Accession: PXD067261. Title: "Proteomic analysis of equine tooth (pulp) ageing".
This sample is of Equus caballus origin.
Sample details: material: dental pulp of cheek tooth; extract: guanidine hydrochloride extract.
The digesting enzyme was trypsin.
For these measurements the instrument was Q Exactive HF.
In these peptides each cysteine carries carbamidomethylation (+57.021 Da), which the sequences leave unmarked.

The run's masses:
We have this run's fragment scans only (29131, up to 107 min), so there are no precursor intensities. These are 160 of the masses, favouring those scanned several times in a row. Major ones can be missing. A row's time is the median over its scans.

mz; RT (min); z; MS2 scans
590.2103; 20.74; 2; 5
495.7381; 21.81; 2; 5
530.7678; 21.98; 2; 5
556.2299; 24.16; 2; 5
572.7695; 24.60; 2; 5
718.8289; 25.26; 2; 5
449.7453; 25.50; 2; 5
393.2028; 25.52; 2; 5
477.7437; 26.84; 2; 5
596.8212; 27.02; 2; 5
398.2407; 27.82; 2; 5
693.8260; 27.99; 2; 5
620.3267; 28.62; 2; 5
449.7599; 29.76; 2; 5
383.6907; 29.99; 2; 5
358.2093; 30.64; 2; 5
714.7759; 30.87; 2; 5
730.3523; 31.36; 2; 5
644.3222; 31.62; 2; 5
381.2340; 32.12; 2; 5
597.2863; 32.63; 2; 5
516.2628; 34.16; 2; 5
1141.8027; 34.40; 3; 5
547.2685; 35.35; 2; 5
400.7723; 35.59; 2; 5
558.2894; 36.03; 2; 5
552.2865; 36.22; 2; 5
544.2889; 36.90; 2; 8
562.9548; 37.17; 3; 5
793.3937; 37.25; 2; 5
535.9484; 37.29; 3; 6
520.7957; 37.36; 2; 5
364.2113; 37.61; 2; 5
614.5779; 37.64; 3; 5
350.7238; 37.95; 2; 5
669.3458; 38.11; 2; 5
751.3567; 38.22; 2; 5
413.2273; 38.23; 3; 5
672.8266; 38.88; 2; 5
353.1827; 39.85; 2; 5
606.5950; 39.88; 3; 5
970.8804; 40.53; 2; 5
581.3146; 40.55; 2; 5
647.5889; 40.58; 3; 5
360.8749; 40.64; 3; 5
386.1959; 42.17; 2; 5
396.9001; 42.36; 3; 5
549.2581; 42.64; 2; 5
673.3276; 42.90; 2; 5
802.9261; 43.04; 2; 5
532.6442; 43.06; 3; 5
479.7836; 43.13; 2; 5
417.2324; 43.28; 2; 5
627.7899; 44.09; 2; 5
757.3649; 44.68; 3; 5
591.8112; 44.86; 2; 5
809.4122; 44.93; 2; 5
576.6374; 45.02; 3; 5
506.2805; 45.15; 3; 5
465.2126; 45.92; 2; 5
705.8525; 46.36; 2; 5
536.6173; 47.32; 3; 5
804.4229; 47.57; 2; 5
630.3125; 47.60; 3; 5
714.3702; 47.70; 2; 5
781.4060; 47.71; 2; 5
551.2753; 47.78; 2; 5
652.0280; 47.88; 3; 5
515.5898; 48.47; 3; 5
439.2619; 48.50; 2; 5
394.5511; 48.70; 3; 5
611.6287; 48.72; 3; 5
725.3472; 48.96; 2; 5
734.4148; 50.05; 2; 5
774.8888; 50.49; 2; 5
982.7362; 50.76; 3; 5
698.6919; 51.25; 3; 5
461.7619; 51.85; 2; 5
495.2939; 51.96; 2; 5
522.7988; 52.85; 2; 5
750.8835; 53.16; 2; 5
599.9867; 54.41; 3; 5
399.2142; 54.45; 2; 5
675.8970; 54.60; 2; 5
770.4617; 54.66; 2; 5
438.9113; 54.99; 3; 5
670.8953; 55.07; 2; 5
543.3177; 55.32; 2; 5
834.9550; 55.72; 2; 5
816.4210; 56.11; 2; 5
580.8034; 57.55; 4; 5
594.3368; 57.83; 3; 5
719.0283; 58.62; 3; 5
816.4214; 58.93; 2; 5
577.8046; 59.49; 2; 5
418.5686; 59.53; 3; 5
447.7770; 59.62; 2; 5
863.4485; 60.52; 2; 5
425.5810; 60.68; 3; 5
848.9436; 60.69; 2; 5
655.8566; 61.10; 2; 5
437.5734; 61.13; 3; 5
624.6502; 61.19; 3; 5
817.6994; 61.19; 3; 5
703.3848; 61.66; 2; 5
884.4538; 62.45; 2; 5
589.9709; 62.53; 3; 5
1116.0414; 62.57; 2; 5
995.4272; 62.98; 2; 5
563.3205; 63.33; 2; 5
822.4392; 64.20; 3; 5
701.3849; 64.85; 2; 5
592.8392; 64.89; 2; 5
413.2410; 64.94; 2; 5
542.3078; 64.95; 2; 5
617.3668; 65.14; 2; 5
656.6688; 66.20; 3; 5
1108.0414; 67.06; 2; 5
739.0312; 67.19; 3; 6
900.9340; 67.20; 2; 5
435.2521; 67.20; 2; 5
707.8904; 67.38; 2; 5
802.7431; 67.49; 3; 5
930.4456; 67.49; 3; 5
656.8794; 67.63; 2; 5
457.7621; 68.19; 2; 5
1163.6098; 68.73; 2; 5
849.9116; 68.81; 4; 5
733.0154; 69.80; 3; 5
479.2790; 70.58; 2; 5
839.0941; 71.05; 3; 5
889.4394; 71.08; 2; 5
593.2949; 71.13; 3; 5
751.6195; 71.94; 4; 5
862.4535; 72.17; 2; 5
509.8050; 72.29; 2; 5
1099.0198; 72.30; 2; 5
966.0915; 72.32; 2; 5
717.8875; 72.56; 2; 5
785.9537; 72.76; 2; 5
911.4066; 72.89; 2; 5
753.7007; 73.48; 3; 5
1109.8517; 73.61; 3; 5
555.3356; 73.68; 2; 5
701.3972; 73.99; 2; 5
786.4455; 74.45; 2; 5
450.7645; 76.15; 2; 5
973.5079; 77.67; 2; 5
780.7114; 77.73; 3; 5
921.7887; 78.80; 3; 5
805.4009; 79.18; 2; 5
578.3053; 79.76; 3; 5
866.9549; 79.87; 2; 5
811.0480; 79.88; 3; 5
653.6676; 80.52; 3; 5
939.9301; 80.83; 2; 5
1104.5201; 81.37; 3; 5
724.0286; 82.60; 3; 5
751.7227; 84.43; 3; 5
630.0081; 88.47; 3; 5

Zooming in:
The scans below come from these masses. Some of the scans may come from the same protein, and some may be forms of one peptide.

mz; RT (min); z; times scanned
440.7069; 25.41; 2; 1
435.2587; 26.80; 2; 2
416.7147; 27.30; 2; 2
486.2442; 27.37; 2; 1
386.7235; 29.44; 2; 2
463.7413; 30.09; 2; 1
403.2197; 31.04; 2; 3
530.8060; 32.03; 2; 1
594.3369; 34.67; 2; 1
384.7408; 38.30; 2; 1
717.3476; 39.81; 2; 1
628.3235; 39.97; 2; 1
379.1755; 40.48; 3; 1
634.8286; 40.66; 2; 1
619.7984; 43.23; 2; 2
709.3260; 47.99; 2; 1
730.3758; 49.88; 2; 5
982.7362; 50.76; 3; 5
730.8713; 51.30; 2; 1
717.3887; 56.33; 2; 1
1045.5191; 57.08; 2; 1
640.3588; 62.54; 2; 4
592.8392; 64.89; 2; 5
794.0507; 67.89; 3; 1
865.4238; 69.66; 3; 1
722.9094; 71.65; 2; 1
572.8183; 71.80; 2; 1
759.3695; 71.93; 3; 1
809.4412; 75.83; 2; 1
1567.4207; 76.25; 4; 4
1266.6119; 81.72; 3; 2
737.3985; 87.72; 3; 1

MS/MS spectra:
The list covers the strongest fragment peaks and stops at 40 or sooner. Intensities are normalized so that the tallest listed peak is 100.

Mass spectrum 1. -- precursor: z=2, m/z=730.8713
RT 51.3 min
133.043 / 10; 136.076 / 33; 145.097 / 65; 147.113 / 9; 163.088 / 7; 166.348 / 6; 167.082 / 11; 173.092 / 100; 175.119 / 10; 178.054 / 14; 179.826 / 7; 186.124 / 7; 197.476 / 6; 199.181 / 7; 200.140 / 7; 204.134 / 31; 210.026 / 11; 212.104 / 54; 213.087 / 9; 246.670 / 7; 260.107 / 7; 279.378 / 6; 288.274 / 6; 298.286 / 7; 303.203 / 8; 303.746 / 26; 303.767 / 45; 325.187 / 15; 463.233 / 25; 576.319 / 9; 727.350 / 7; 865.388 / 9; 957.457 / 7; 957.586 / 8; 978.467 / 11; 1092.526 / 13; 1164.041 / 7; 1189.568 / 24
First choice: TAVPNLCQ(deam)LCVGK
Estimated confidence: 95%
From: Serotransferrin (TF, P27425)
Assignments:
133.043: immonium C(cam)
145.097: a2
147.113: y1
173.092: b2
186.124: y2-H2O
204.134: y2
212.104: internal PN
260.107: internal CV
303.203: y3
325.187: internal PNL
463.233: y4
576.319: y5
727.350: internal PNLCQ(deam)L
865.388: y7
978.467: y8
1092.526: y9
1189.568: y10

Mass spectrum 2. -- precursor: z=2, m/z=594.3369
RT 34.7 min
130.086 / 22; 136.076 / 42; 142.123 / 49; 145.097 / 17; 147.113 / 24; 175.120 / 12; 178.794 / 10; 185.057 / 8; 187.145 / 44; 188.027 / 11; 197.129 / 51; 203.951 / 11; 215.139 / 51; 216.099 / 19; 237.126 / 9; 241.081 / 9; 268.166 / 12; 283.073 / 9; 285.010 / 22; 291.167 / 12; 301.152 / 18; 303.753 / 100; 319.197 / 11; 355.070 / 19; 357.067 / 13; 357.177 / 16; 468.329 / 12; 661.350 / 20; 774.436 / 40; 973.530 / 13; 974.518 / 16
First choice: ITAQLDQVTAK
Estimated confidence: 99%
From: Early endosome antigen 1 (EEA1, A0A3Q2IC79)
Assignments:
130.086: y1-NH3
147.113: y1
187.145: a2
197.129: b2-H2O
215.139: b2
268.166: b3-H2O
301.152: internal TAQ
319.197: y3
357.177: internal QLD
661.350: y6
774.436: y7
973.530: y9

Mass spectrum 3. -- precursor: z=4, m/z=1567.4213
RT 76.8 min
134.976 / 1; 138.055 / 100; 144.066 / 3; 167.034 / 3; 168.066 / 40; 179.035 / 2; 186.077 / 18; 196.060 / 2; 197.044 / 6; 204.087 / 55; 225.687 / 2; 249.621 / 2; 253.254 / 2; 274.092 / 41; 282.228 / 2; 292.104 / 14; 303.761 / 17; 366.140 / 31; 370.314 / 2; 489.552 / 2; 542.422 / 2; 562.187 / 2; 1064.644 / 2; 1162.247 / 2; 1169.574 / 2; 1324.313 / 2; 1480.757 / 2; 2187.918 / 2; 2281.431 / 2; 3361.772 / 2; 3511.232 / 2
First choice: none found

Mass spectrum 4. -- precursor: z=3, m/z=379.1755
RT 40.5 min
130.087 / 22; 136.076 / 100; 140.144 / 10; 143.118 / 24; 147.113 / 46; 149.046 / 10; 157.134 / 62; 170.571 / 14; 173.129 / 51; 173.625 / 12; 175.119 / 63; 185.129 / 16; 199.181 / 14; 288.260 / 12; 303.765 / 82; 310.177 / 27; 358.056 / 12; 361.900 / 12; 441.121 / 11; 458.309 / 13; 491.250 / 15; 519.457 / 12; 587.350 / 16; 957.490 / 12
First choice: none found

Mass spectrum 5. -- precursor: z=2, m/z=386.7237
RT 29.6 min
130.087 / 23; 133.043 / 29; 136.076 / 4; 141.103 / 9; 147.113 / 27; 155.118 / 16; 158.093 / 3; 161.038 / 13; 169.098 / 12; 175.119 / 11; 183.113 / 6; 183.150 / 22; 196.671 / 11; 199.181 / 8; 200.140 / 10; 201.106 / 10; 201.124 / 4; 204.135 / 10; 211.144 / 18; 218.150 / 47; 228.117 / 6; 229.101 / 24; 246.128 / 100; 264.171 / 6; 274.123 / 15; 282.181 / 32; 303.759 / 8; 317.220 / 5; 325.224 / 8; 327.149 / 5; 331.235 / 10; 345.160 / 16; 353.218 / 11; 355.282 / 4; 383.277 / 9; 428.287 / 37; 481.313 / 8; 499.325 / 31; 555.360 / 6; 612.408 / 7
First choice: MAAAPALK
Estimated confidence: 95%
From: alpha-mannosidase (MAN2C1, F6YTG8)
Assignments:
130.087: y1-NH3
141.103: internal AP-CO
147.113: y1
169.098: internal AP
246.128: a3
274.123: b3
282.181: internal PAL
327.149: b4-H2O
331.235: y3
345.160: b4
353.218: internal APAL
428.287: y4
499.325: y5

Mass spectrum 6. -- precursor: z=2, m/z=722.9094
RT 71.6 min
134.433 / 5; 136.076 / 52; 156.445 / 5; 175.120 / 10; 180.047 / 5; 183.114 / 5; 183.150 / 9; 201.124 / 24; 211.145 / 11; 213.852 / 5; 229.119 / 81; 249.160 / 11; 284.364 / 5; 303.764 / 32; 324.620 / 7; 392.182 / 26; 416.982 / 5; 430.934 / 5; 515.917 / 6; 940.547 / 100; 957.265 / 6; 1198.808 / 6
First choice: VEYIPLIEEALR
Estimated confidence: 90%
From: Acyl-CoA synthetase short-chain family member 3, mitochondrial (ACSS3, A0A3Q2HZ72)
Assignments:
136.076: immonium Y
175.120: y1
183.150: internal IP-CO
201.124: a2
211.145: internal IP
229.119: b2
392.182: b3
940.547: y8

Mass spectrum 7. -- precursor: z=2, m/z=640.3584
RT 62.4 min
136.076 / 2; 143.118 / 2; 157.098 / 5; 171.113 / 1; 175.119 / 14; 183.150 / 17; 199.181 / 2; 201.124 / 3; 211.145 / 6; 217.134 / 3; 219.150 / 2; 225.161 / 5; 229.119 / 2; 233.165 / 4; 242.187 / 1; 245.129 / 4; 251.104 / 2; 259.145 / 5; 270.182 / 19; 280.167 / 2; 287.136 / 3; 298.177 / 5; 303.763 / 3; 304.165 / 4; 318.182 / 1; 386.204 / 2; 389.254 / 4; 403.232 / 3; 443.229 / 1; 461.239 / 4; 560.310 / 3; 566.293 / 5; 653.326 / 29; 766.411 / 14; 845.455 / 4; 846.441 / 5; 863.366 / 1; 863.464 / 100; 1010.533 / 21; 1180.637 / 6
First choice: VGIFPISYVER
Estimated confidence: 99%
From: Sorbin and SH3 domain containing 2 (SORBS2, A0A3Q2H6X9)
Assignments:
136.076: immonium Y
143.118: internal GI-CO
157.098: b2
171.113: internal GI
175.119: y1
183.150: internal PI-CO
201.124: internal IS
211.145: internal PI
217.134: internal FP-CO
229.119: internal VE
242.187: a3
245.129: internal FP
251.104: internal SY
270.182: b3
280.167: internal PIS-H2O
287.136: y2-NH3
298.177: internal PIS
304.165: y2
318.182: internal GIF
386.204: y3-NH3
403.232: y3
461.239: internal PISY
560.310: internal PISYV
566.293: y4
653.326: y5
766.411: y6
845.455: y7-H2O
846.441: y7-NH3
863.464: y7
1010.533: y8
1180.637: y10

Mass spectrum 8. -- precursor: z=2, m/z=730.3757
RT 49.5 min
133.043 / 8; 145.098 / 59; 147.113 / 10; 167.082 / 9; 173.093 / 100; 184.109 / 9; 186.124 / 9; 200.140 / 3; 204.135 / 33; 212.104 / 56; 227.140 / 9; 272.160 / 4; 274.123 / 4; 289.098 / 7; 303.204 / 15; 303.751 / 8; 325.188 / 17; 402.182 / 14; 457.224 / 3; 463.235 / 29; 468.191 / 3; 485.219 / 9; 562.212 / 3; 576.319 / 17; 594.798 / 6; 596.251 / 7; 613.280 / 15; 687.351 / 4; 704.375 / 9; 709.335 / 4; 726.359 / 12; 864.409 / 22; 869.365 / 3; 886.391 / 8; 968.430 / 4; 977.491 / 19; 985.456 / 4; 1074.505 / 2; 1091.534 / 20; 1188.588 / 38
Relative to scan 1, the neutral mass is about 0.99 Da lighter. The peaks in common include scan 1's b2, y1, y2, y3, y4 and y5. Moved by the same mass: scan 1's y7 to 864.409, y8 to 977.491, y9 to 1091.534, y10 to 1188.588.
First choice: TAVPNLCQLCVGK
Estimated confidence: 99%
From: Serotransferrin (TF, P27425)
Assignments:
133.043: immonium C(cam)
145.098: a2
147.113: y1
173.093: b2
184.109: internal PN-CO
186.124: y2-H2O
204.135: y2
212.104: internal PN
272.160: b3
274.123: internal LC
289.098: internal CQ
303.204: y3
325.188: internal PNL
402.182: internal LCQ
463.235: y4
485.219: internal PNLC
562.212: internal CQLC
576.319: y5
594.798: y10++
613.280: internal PNLCQ
687.351: y6-NH3
704.375: y6
726.359: internal PNLCQL
864.409: y7
977.491: y8
1074.505: y9-NH3
1091.534: y9
1188.588: y10

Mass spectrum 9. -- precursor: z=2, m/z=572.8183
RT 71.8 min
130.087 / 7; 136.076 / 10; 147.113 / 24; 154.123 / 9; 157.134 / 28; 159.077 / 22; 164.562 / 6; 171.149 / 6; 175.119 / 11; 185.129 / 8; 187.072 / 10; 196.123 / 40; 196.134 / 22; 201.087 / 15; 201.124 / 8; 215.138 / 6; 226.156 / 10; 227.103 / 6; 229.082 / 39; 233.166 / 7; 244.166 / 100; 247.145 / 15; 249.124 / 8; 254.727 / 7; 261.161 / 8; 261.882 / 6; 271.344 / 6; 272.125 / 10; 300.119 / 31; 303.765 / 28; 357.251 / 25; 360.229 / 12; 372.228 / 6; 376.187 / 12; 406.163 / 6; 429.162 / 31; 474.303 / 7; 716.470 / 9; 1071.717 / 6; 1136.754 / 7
First choice: (ac)-ADAEVFILPK
Estimated confidence: 99%
From: H/ACA ribonucleoprotein complex subunit DKC1 (DKC1, F7C3C0)
Assignments:
130.087: y1-NH3
147.113: y1
159.077: internal DA-CO
187.072: internal DA
201.087: a2
226.156: y2-H2O
229.082: b2
233.166: internal FI-CO
244.166: y2
247.145: internal VF
261.161: internal FI
272.125: a3
300.119: b3
357.251: y3
360.229: internal VFI
376.187: internal EVF
429.162: b4
716.470: y6

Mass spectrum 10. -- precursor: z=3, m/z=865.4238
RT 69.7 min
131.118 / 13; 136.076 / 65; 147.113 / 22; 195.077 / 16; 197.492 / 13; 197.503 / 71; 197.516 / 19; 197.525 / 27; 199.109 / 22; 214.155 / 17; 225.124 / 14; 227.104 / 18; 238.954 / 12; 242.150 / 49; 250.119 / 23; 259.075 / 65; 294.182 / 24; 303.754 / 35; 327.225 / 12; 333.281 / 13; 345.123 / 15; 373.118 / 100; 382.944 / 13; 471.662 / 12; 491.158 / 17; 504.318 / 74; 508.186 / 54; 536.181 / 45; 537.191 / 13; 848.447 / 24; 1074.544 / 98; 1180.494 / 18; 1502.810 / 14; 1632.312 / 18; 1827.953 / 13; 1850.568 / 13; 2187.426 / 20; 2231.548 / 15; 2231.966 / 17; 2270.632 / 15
First choice: (pyro)-QM(ox)NYSTNTQIQVLPEGGETPIFK
Estimated confidence: 90%
From: Scinderin (SCIN, A0A3Q2KS36)
Assignments:
136.076: immonium Y
147.113: y1
195.077: b2-CH4SO
199.109: internal TP
214.155: internal QI-CO
227.104: internal PE
242.150: internal QI
259.075: b2
294.182: y2
345.123: a3
373.118: b3
504.318: y4
508.186: a4
536.181: b4
848.447: y8
1074.544: y10
1180.494: b10

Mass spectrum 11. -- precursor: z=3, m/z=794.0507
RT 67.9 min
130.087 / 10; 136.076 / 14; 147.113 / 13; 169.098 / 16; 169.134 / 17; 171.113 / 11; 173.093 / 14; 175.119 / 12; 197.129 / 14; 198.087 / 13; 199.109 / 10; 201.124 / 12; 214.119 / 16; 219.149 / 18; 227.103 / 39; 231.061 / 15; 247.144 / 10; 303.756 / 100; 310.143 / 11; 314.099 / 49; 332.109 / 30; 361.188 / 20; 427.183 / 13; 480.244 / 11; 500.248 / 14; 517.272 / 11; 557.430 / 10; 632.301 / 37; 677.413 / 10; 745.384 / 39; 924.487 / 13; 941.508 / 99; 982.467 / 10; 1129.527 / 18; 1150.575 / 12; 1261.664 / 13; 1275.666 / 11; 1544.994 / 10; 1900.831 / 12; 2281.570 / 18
First choice: DDTIMATGSEVTAFPVLDQNQK
Estimated confidence: 90%
From: Adenosine kinase (ADK, A0A9L0RCJ9)
Assignments:
130.087: y1-NH3
147.113: y1
169.134: internal PV-CO
173.093: internal AT
197.129: internal PV
201.124: internal VT
231.061: b2
314.099: b3-H2O
332.109: b3
427.183: b4-H2O
500.248: y4-NH3
517.272: y4
632.301: y5
745.384: y6
924.487: y8-NH3
941.508: y8

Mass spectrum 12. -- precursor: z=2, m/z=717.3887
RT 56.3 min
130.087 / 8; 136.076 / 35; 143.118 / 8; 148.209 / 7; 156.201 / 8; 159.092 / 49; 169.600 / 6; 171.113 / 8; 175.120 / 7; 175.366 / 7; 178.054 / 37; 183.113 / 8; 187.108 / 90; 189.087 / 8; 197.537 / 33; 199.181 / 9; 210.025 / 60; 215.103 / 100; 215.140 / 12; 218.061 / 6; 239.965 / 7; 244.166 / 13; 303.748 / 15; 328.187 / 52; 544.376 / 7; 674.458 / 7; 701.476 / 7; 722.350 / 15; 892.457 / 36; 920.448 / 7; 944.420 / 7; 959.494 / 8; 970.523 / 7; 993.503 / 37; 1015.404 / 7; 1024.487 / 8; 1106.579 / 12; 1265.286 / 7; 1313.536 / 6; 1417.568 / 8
First choice: DVLLTGLSNCTIK
Estimated confidence: 90%
From: Tubulin-specific chaperone C (TBCC, A0A9L0SNS5)
Assignments:
130.087: y1-NH3
143.118: internal GL-CO
171.113: internal GL
187.108: a2
215.103: b2
215.140: internal LT
328.187: b3
722.350: y6
892.457: y8
993.503: y9
1106.579: y10

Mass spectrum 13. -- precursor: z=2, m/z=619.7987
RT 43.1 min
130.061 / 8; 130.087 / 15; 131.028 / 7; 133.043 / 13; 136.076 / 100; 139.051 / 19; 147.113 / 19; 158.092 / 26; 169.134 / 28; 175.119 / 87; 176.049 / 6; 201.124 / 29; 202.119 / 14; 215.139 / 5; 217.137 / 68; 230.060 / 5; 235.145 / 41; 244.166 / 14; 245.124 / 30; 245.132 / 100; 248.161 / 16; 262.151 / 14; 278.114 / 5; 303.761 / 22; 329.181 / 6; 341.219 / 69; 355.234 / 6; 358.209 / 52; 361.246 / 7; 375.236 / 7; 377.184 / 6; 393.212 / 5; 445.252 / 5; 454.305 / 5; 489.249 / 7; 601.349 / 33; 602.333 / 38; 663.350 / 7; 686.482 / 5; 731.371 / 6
First choice: VYNMEFNPPK
Estimated confidence: 99%
From: GTP:AMP phosphotransferase AK3, mitochondrial (AK3, A0A5F5PGT1)
Assignments:
130.087: y1-NH3
136.076: immonium Y
147.113: y1
235.145: a2
244.166: y2
245.132: b2-H2O
278.114: internal YN
341.219: y3
377.184: b3
602.333: y5
731.371: y6

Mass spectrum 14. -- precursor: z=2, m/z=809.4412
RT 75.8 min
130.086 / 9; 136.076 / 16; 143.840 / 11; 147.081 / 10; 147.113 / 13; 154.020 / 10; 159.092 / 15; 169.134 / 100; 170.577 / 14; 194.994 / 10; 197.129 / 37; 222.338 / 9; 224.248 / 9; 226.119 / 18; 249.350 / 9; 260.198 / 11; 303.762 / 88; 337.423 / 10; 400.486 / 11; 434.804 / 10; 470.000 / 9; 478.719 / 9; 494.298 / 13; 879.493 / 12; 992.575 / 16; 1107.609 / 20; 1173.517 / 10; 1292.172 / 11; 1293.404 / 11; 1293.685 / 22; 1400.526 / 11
First choice: GAPVWDLGNTLSFLK
Estimated confidence: 99%
From: Sulfhydryl oxidase (QSOX1, A0A9L0RP87)
Assignments:
130.086: y1-NH3
147.113: y1
159.092: immonium W
226.119: b3
260.198: y2
494.298: y4
879.493: y8
992.575: y9
1107.609: y10
1293.685: y11

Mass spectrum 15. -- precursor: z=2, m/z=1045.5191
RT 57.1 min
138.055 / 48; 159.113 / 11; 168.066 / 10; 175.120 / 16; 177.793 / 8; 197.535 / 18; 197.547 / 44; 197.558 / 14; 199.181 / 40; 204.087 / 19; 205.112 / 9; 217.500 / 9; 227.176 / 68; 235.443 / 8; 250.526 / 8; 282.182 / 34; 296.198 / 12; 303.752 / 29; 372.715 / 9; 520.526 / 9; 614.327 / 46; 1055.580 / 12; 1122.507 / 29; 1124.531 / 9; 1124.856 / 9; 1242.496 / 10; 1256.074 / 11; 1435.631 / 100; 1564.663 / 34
First choice: ILLSVEPTDQGCYPLNDR
Estimated confidence: 90%
From: Filamin-binding LIM protein 1 (FBLIM1, A0A9L0TFF3)
Assignments:
175.120: y1
199.181: a2
227.176: b2
614.327: y5
1122.507: y9
1435.631: y12
1564.663: y13

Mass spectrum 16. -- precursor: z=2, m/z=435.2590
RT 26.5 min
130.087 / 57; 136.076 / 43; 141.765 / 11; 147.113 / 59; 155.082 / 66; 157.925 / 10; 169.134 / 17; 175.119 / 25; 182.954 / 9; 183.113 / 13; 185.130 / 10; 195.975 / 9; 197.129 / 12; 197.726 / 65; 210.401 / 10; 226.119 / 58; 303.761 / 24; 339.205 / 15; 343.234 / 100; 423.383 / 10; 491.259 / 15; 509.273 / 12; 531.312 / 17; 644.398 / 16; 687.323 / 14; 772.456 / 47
First choice: PGAISTPVK
Estimated confidence: 99%
From: Zona occludens protein 1 (TJP1, A0A3Q2HI47)
Assignments:
130.087: y1-NH3
147.113: y1
155.082: b2
169.134: internal PV-CO
185.130: internal AI
197.129: internal PV
226.119: b3
339.205: b4
343.234: y3
509.273: b6-H2O
531.312: y5
644.398: y6
772.456: y8

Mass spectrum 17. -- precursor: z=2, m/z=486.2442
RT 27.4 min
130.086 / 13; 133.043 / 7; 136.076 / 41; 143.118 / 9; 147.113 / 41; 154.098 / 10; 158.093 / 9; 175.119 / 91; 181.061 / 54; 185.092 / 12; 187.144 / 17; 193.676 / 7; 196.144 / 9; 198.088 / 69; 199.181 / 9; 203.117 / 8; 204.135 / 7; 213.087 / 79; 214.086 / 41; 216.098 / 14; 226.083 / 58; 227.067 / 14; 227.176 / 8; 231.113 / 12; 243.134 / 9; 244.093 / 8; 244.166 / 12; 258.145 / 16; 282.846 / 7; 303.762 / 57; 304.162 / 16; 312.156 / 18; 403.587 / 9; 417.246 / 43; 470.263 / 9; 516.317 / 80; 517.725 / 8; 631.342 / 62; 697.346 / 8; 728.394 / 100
First choice: QDPDVIER
Estimated confidence: 99%
From: Hemopexin (HPX, F6X1I8)
Assignments:
158.093: y1-NH3
175.119: y1
185.092: internal DP-CO
213.087: internal DP
216.098: a2
226.083: b2-H2O
227.067: b2-NH3
243.134: internal IE
244.093: b2
304.162: y2
312.156: internal PDV
417.246: y3
516.317: y4
631.342: y5
728.394: y6

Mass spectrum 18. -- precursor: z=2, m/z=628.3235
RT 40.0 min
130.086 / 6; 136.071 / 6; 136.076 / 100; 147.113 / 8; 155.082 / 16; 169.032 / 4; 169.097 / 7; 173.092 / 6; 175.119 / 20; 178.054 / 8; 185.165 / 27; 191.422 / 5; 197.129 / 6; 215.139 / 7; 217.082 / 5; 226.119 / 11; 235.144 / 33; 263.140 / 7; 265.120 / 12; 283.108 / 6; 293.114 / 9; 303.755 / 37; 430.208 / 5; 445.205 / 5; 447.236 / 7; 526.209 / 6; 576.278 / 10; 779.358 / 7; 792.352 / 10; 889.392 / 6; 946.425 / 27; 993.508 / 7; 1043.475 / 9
First choice: VLPGPSEEWNK
Estimated confidence: 99%
From: Synaptopodin-2 (SYNPO2, F6QCJ5)
Assignments:
130.086: y1-NH3
147.113: y1
185.165: a2
430.208: y3-NH3
445.205: y7++
447.236: y3
576.278: y4
792.352: y6
889.392: y7
946.425: y8
1043.475: y9

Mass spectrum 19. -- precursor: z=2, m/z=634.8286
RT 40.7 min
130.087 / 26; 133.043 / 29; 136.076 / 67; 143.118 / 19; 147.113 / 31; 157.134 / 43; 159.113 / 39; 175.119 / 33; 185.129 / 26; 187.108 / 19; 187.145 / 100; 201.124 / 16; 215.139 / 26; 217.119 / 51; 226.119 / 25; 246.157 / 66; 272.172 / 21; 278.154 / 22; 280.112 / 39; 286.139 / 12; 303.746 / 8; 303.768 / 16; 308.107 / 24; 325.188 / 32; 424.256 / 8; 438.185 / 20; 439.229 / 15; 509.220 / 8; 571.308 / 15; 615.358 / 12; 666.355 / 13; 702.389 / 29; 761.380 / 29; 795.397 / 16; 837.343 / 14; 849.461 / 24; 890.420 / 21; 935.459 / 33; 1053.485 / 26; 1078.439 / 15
First choice: VPQVNQEASVTP
Estimated confidence: 90%
From: GTP:AMP phosphotransferase AK3, mitochondrial (AK3, A0A5F5PGT1)
Assignments:
217.119: y2
325.188: b3
424.256: b4
666.355: b6
795.397: b7
935.459: b9-H2O

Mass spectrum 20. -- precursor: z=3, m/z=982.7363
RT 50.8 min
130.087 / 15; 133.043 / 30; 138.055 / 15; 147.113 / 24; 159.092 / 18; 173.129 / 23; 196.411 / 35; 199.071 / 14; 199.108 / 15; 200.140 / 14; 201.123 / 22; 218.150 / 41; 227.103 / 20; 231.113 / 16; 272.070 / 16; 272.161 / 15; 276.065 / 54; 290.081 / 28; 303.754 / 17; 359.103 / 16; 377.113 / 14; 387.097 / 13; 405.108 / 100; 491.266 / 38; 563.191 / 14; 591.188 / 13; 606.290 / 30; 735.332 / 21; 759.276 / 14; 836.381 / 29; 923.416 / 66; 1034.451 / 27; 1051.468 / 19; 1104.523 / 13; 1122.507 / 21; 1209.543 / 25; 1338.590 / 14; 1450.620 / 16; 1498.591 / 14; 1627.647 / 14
First choice: CDEWSVNSGGNIECESAQSTEDCIAK
Estimated confidence: 99%
From: Serotransferrin (TF, P27425)
Assignments:
130.087: y1-NH3
133.043: a1
147.113: y1
159.092: immonium W
200.140: y2-H2O
201.123: y2-NH3
218.150: y2
272.070: internal EC-H2O
276.065: b2
290.081: internal EC
377.113: a3
387.097: b3-H2O
405.108: b3
491.266: y4
563.191: a4
591.188: b4
606.290: y5
735.332: y6
759.276: b6-H2O
836.381: y7
923.416: y8
1034.451: y9-NH3
1051.468: y9
1122.507: y10
1209.543: y11
1338.590: y12
1627.647: y14

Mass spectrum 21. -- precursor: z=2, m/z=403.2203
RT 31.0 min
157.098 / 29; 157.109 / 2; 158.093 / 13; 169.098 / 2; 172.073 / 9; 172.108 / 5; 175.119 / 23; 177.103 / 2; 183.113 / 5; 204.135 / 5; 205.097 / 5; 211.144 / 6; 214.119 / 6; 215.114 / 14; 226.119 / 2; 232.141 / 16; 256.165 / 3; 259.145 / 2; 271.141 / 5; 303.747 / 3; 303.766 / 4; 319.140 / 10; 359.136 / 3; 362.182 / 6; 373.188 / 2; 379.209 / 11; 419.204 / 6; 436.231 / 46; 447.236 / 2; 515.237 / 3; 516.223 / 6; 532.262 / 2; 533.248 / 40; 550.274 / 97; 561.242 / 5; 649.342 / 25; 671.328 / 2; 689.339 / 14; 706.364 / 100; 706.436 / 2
First choice: VGVNGFGR
Estimated confidence: 99%
From: Glyceraldehyde-3-phosphate dehydrogenase (GAPDH, A0A9L0SCR2)
Assignments:
157.098: b2
157.109: y1-H2O
158.093: y1-NH3
172.073: internal NG
175.119: y1
177.103: internal GF-CO
205.097: internal GF
214.119: internal VN
215.114: y2-NH3
232.141: y2
256.165: b3
271.141: internal GVN
319.140: internal NGF
362.182: y3-NH3
379.209: y3
419.204: y4-NH3
436.231: y4
533.248: y5-NH3
550.274: y5
649.342: y6
689.339: y7-NH3
706.364: y7

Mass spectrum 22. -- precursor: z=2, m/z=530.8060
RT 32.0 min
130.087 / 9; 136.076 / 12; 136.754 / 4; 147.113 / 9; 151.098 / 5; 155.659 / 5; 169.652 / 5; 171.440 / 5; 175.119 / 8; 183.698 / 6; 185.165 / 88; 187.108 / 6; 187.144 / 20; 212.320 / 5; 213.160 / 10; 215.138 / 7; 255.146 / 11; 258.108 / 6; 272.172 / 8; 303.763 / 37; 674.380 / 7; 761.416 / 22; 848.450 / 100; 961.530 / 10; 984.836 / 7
First choice: VLSSTTSLPR
Estimated confidence: 99%
From: Paralemmin-1 (PALM, A0A5F5Q334)
Assignments:
175.119: y1
185.165: a2
213.160: b2
255.146: y2-NH3
272.172: y2
674.380: y6
761.416: y7
848.450: y8
961.530: y9

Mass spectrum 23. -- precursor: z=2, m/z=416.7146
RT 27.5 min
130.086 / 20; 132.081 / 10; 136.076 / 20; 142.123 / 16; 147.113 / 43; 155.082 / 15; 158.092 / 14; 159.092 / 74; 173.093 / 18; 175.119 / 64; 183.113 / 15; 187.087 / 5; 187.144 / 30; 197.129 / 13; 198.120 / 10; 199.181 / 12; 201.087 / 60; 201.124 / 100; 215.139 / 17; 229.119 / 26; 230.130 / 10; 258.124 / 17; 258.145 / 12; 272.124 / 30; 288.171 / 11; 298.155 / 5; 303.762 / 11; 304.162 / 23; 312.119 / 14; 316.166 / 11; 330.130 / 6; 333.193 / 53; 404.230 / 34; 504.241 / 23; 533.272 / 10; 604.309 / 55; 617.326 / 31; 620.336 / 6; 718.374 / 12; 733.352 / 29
First choice: VEAEAWK
Estimated confidence: 99%
From: Ig-like domain-containing protein (H9GZV1)
Assignments:
130.086: y1-NH3
147.113: y1
159.092: immonium W
173.093: internal EA-CO
201.087: internal EA
201.124: a2
229.119: b2
230.130: internal AW-CO
258.124: internal AW
272.124: internal AEA
312.119: internal EAE-H2O
316.166: y2-NH3
330.130: internal EAE
333.193: y2
404.230: y3
533.272: y4
604.309: y5
733.352: y6

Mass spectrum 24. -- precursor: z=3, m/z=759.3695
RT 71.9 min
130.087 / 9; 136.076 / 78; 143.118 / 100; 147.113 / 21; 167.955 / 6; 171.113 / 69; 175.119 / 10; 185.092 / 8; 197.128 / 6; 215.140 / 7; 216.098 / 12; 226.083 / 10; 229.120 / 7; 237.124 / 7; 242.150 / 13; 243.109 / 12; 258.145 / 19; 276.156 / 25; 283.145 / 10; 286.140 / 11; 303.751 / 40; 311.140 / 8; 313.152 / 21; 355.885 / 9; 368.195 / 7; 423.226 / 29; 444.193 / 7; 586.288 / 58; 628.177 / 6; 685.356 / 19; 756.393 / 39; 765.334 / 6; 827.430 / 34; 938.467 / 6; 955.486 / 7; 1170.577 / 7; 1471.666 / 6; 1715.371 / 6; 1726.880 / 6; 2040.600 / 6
First choice: GLDPTNMTYLTNQAAVYFEK
Estimated confidence: 99%
From: Stress-induced-phosphoprotein 1 (STIP1, F7E1X2)
Assignments:
130.087: y1-NH3
136.076: immonium Y
143.118: a2
147.113: y1
171.113: b2
197.128: internal LT-H2O
215.140: internal LT
216.098: internal TN
229.120: internal LD
242.150: internal AAV
243.109: internal NQ
258.145: a3
276.156: y2
283.145: internal YF-CO
286.140: b3
311.140: internal YF
313.152: internal PTN
423.226: y3
444.193: internal PTNM
586.288: y4
685.356: y5
756.393: y6
827.430: y7
938.467: y8-NH3
955.486: y8
1170.577: y10

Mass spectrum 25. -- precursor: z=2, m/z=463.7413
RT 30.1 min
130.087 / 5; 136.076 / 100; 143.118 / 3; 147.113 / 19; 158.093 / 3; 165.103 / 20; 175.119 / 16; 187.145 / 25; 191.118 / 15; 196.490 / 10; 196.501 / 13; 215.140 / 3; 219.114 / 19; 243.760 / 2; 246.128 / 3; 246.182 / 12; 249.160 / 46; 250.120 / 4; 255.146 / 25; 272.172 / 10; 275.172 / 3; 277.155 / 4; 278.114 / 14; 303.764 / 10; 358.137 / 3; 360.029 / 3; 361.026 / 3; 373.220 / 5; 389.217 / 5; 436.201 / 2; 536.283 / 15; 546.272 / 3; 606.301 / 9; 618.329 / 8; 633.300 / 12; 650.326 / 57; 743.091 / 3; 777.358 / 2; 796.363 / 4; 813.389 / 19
First choice: LYNYTPR
Estimated confidence: 99%
From: Sorbin and SH3 domain containing 2 (SORBS2, A0A3Q2H6X9)
Assignments:
136.076: immonium Y
158.093: y1-NH3
175.119: y1
249.160: a2
250.120: internal YN-CO
255.146: y2-NH3
272.172: y2
277.155: b2
278.114: internal YN
373.220: y3
536.283: y4
633.300: y5-NH3
650.326: y5
796.363: y6-NH3
813.389: y6

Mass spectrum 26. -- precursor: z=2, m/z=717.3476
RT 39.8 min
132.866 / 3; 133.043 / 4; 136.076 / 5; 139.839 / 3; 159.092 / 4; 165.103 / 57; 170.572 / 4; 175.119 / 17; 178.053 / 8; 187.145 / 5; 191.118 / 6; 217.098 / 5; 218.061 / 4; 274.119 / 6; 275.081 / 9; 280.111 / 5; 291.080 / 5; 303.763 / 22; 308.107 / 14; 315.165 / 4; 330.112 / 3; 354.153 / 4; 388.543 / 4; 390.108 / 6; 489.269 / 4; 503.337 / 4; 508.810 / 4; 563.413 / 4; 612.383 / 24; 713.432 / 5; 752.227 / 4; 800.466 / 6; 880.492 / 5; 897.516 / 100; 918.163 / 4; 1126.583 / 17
First choice: FCGGDPSTPIQVR
Estimated confidence: 99%
From: Copine-1 (CPNE1, A0A9L0T4L5)
Assignments:
133.043: immonium C(cam)
175.119: y1
218.061: internal CG
275.081: internal CGG
280.111: a2
308.107: b2
390.108: internal CGGD
612.383: y5
713.432: y6
800.466: y7
880.492: y8-NH3
897.516: y8
1126.583: y11

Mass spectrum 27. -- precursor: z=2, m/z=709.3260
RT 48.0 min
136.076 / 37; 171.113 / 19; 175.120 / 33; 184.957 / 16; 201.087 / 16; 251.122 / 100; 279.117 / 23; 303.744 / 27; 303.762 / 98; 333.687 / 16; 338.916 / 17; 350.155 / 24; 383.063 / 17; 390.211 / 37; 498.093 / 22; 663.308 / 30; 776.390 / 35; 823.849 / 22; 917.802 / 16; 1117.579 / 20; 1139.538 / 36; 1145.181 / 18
First choice: MFAEYLASDSQR
Estimated confidence: 99%
From: Coatomer subunit epsilon (COPE, F6Z2I1)
Assignments:
136.076: immonium Y
175.120: y1
201.087: internal AE
251.122: a2
279.117: b2
350.155: b3
390.211: y3
663.308: y6
776.390: y7
1139.538: y10

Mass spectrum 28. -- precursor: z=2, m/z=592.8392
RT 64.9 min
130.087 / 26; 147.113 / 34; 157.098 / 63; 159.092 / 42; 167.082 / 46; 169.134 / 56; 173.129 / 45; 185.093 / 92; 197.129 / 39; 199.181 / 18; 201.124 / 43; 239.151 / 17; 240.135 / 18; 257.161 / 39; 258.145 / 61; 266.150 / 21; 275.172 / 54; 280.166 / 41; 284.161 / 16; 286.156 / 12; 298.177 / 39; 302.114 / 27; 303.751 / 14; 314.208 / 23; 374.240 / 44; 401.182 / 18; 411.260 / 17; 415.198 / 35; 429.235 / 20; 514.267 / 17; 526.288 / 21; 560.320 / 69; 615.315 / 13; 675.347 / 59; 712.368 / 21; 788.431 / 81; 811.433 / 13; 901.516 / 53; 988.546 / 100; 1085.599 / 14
First choice: VPSILDWVQK
Estimated confidence: 99%
From: Haptoglobin (LOC100067869, F6XWM5)
Assignments:
130.087: y1-NH3
147.113: y1
157.098: internal PS-CO
159.092: immonium W
167.082: internal PS-H2O
169.134: a2
173.129: internal SI-CO
185.093: internal PS
197.129: b2
201.124: internal SI
257.161: y2-H2O
258.145: y2-NH3
266.150: b3-H2O
275.172: y2
280.166: internal PSI-H2O
284.161: b3
286.156: internal WV
298.177: internal PSI
302.114: internal DW
314.208: internal SIL
374.240: y3
401.182: internal DWV
411.260: internal PSIL
415.198: internal LDW
429.235: internal SILD
514.267: internal LDWV
526.288: internal PSILD
560.320: y4
675.347: y5
712.368: internal PSILDW
788.431: y6
811.433: b7
901.516: y7
988.546: y8
1085.599: y9

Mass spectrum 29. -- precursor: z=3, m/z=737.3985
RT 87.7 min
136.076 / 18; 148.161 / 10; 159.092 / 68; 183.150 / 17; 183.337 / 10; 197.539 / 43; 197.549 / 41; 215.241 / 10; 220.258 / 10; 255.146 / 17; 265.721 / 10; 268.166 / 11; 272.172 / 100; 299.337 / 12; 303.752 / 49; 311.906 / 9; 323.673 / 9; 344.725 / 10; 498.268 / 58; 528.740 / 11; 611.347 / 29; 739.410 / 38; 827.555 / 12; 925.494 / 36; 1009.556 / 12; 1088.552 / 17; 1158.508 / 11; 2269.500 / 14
First choice: SAGWNIPIGLLYWQLPEPR
Estimated confidence: 90%
From: Serotransferrin (TF, P27425)
Assignments:
136.076: immonium Y
159.092: immonium W
255.146: y2-NH3
268.166: internal PIG
272.172: y2
498.268: y4
611.347: y5
739.410: y6
925.494: y7
1009.556: b10
1088.552: y8

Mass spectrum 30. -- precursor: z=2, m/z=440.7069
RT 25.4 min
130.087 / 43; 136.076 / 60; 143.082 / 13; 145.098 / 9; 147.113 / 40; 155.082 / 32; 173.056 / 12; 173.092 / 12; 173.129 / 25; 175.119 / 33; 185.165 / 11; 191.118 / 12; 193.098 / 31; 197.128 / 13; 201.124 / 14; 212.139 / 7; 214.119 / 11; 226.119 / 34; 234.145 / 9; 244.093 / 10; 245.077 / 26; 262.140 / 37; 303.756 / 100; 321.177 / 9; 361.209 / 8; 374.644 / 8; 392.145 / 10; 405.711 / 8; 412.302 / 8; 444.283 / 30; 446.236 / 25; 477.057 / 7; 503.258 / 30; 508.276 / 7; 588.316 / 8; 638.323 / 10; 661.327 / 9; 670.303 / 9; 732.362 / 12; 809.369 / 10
First choice: AGDEFVDK
Estimated confidence: 99%
From: Hydroxyacyl-coenzyme A dehydrogenase, mitochondrial (HADH, A0A9L0SG04)
Assignments:
130.087: y1-NH3
147.113: y1
244.093: b3
262.140: y2
361.209: y3
508.276: y4
809.369: y7
Likely interfering peptide: ATAAATVASAGPSSR (3+, m/z 439.90): b2 173.092, y1 175.119, y4 446.236, y5 503.258, y7 661.327, y8 732.362

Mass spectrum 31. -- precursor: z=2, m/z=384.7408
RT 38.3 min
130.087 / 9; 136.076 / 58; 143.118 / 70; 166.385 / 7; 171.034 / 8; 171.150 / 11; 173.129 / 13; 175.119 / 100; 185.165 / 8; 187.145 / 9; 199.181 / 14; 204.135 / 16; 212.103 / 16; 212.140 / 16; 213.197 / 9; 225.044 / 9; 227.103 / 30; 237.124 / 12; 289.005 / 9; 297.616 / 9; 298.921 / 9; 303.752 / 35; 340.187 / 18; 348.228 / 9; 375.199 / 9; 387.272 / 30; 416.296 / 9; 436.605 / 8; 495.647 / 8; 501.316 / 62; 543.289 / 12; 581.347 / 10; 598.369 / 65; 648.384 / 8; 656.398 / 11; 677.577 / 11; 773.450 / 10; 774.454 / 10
First choice: GLPNVLR
Estimated confidence: 45%
Other candidates: GIPNVLR (45%)
Mass alone cannot separate the I and L versions.
From: MPV17 mitochondrial inner membrane protein like 2 (MPV17L2, A0A9L0RD92)
Assignments (top candidate):
143.118: a2
175.119: y1
212.103: internal PN
387.272: y3
501.316: y4
581.347: y5-NH3
598.369: y5

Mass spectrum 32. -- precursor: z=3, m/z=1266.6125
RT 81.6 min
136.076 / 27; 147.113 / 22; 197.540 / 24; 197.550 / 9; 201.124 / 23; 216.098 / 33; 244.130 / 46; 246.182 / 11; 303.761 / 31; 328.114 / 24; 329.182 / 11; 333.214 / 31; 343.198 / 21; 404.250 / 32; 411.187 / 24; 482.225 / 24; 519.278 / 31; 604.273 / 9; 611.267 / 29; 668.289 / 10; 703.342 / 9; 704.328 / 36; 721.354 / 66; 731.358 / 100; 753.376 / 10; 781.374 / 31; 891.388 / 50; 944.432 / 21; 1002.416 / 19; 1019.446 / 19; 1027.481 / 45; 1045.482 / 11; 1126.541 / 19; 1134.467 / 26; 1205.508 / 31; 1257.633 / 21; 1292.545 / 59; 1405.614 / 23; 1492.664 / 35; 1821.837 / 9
First choice: SGVVTNYPPSEAEGLYTVISQLSLSADQCPDDASVK
Estimated confidence: 90%
From: Ig-like domain-containing protein (H9GZV1)
Assignments:
136.076: immonium Y
147.113: y1
201.124: internal VT
216.098: internal TN
244.130: b3
246.182: y2
328.114: internal PDD
329.182: internal ISQ
333.214: y3
343.198: b4
404.250: y4
411.187: internal PPSE
482.225: internal PPSEA
519.278: y5
611.267: internal PPSEAE
703.342: b7-H2O
704.328: b7-NH3
721.354: b7
731.358: y7
891.388: y8
1002.416: y9-NH3
1019.446: y9
1134.467: y10
1205.508: y11
1292.545: y12
1492.664: y14

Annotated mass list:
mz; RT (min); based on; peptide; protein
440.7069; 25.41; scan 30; AGDEFVDK; HADH
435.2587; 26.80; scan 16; PGAISTPVK; TJP1
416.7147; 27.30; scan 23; VEAEAWK; Ig-like domain-containing protein (H9GZV1)
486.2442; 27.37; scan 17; QDPDVIER; HPX
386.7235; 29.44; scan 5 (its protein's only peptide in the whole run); MAAAPALK; MAN2C1 (rests on one peptide)
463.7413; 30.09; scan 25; LYNYTPR; SORBS2
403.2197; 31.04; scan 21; VGVNGFGR; GAPDH
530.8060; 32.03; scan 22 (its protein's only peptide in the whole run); VLSSTTSLPR; PALM (rests on one peptide)
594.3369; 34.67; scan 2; ITAQLDQVTAK; EEA1
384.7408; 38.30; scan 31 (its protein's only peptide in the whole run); GLPNVLR (I or L uncertain); MPV17L2 (rests on one peptide)
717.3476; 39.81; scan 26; FCGGDPSTPIQVR; CPNE1
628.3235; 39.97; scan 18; VLPGPSEEWNK; SYNPO2
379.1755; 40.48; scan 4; unknown; -
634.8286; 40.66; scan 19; VPQVNQEASVTP; AK3
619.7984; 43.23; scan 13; VYNMEFNPPK; AK3
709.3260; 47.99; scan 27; MFAEYLASDSQR; COPE
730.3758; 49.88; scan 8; TAVPNLCQLCVGK; TF
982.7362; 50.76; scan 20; CDEWSVNSGGNIECESAQSTEDCIAK; TF
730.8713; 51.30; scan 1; TAVPNLCQ(deam)LCVGK; TF
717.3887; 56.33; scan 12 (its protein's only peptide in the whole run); DVLLTGLSNCTIK; TBCC (rests on one peptide)
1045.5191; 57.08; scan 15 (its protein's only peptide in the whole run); ILLSVEPTDQGCYPLNDR; FBLIM1 (rests on one peptide)
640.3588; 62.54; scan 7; VGIFPISYVER; SORBS2
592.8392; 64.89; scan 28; VPSILDWVQK; Haptoglobin (F6XWM5)
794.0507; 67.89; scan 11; DDTIMATGSEVTAFPVLDQNQK; ADK
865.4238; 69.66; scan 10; (pyro)-QM(ox)NYSTNTQIQVLPEGGETPIFK; SCIN
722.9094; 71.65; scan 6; VEYIPLIEEALR; ACSS3
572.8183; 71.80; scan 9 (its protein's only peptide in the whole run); (ac)-ADAEVFILPK; DKC1 (rests on one peptide)
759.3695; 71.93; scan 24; GLDPTNMTYLTNQAAVYFEK; STIP1
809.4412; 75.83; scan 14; GAPVWDLGNTLSFLK; QSOX1
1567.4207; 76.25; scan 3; unknown; -
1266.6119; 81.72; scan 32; SGVVTNYPPSEAEGLYTVISQLSLSADQCPDDASVK; Ig-like domain-containing protein (H9GZV1)
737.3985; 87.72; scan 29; SAGWNIPIGLLYWQLPEPR; TF

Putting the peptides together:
- Scans 1, 8, 20 and 29: 3 peptides of Serotransferrin (TF, P27425). These scans cover residues 141-159, 181-193 and 376-401 of its 706 residues.
- Scans 7 and 25: 2 peptides of Sorbin and SH3 domain containing 2 (SORBS2, A0A3Q2H6X9). These scans cover residues 1011-1021 and 1152-1158 of its 1203 residues.
- Scans 13 and 19: 2 peptides of GTP:AMP phosphotransferase AK3, mitochondrial (AK3, A0A5F5PGT1). These scans cover residues 137-146 and 246-257 of its 257 residues.
- Scans 23 and 32: 2 peptides of Ig-like domain-containing protein (H9GZV1). These scans cover residues 63-98 and 309-315 of its 362 residues.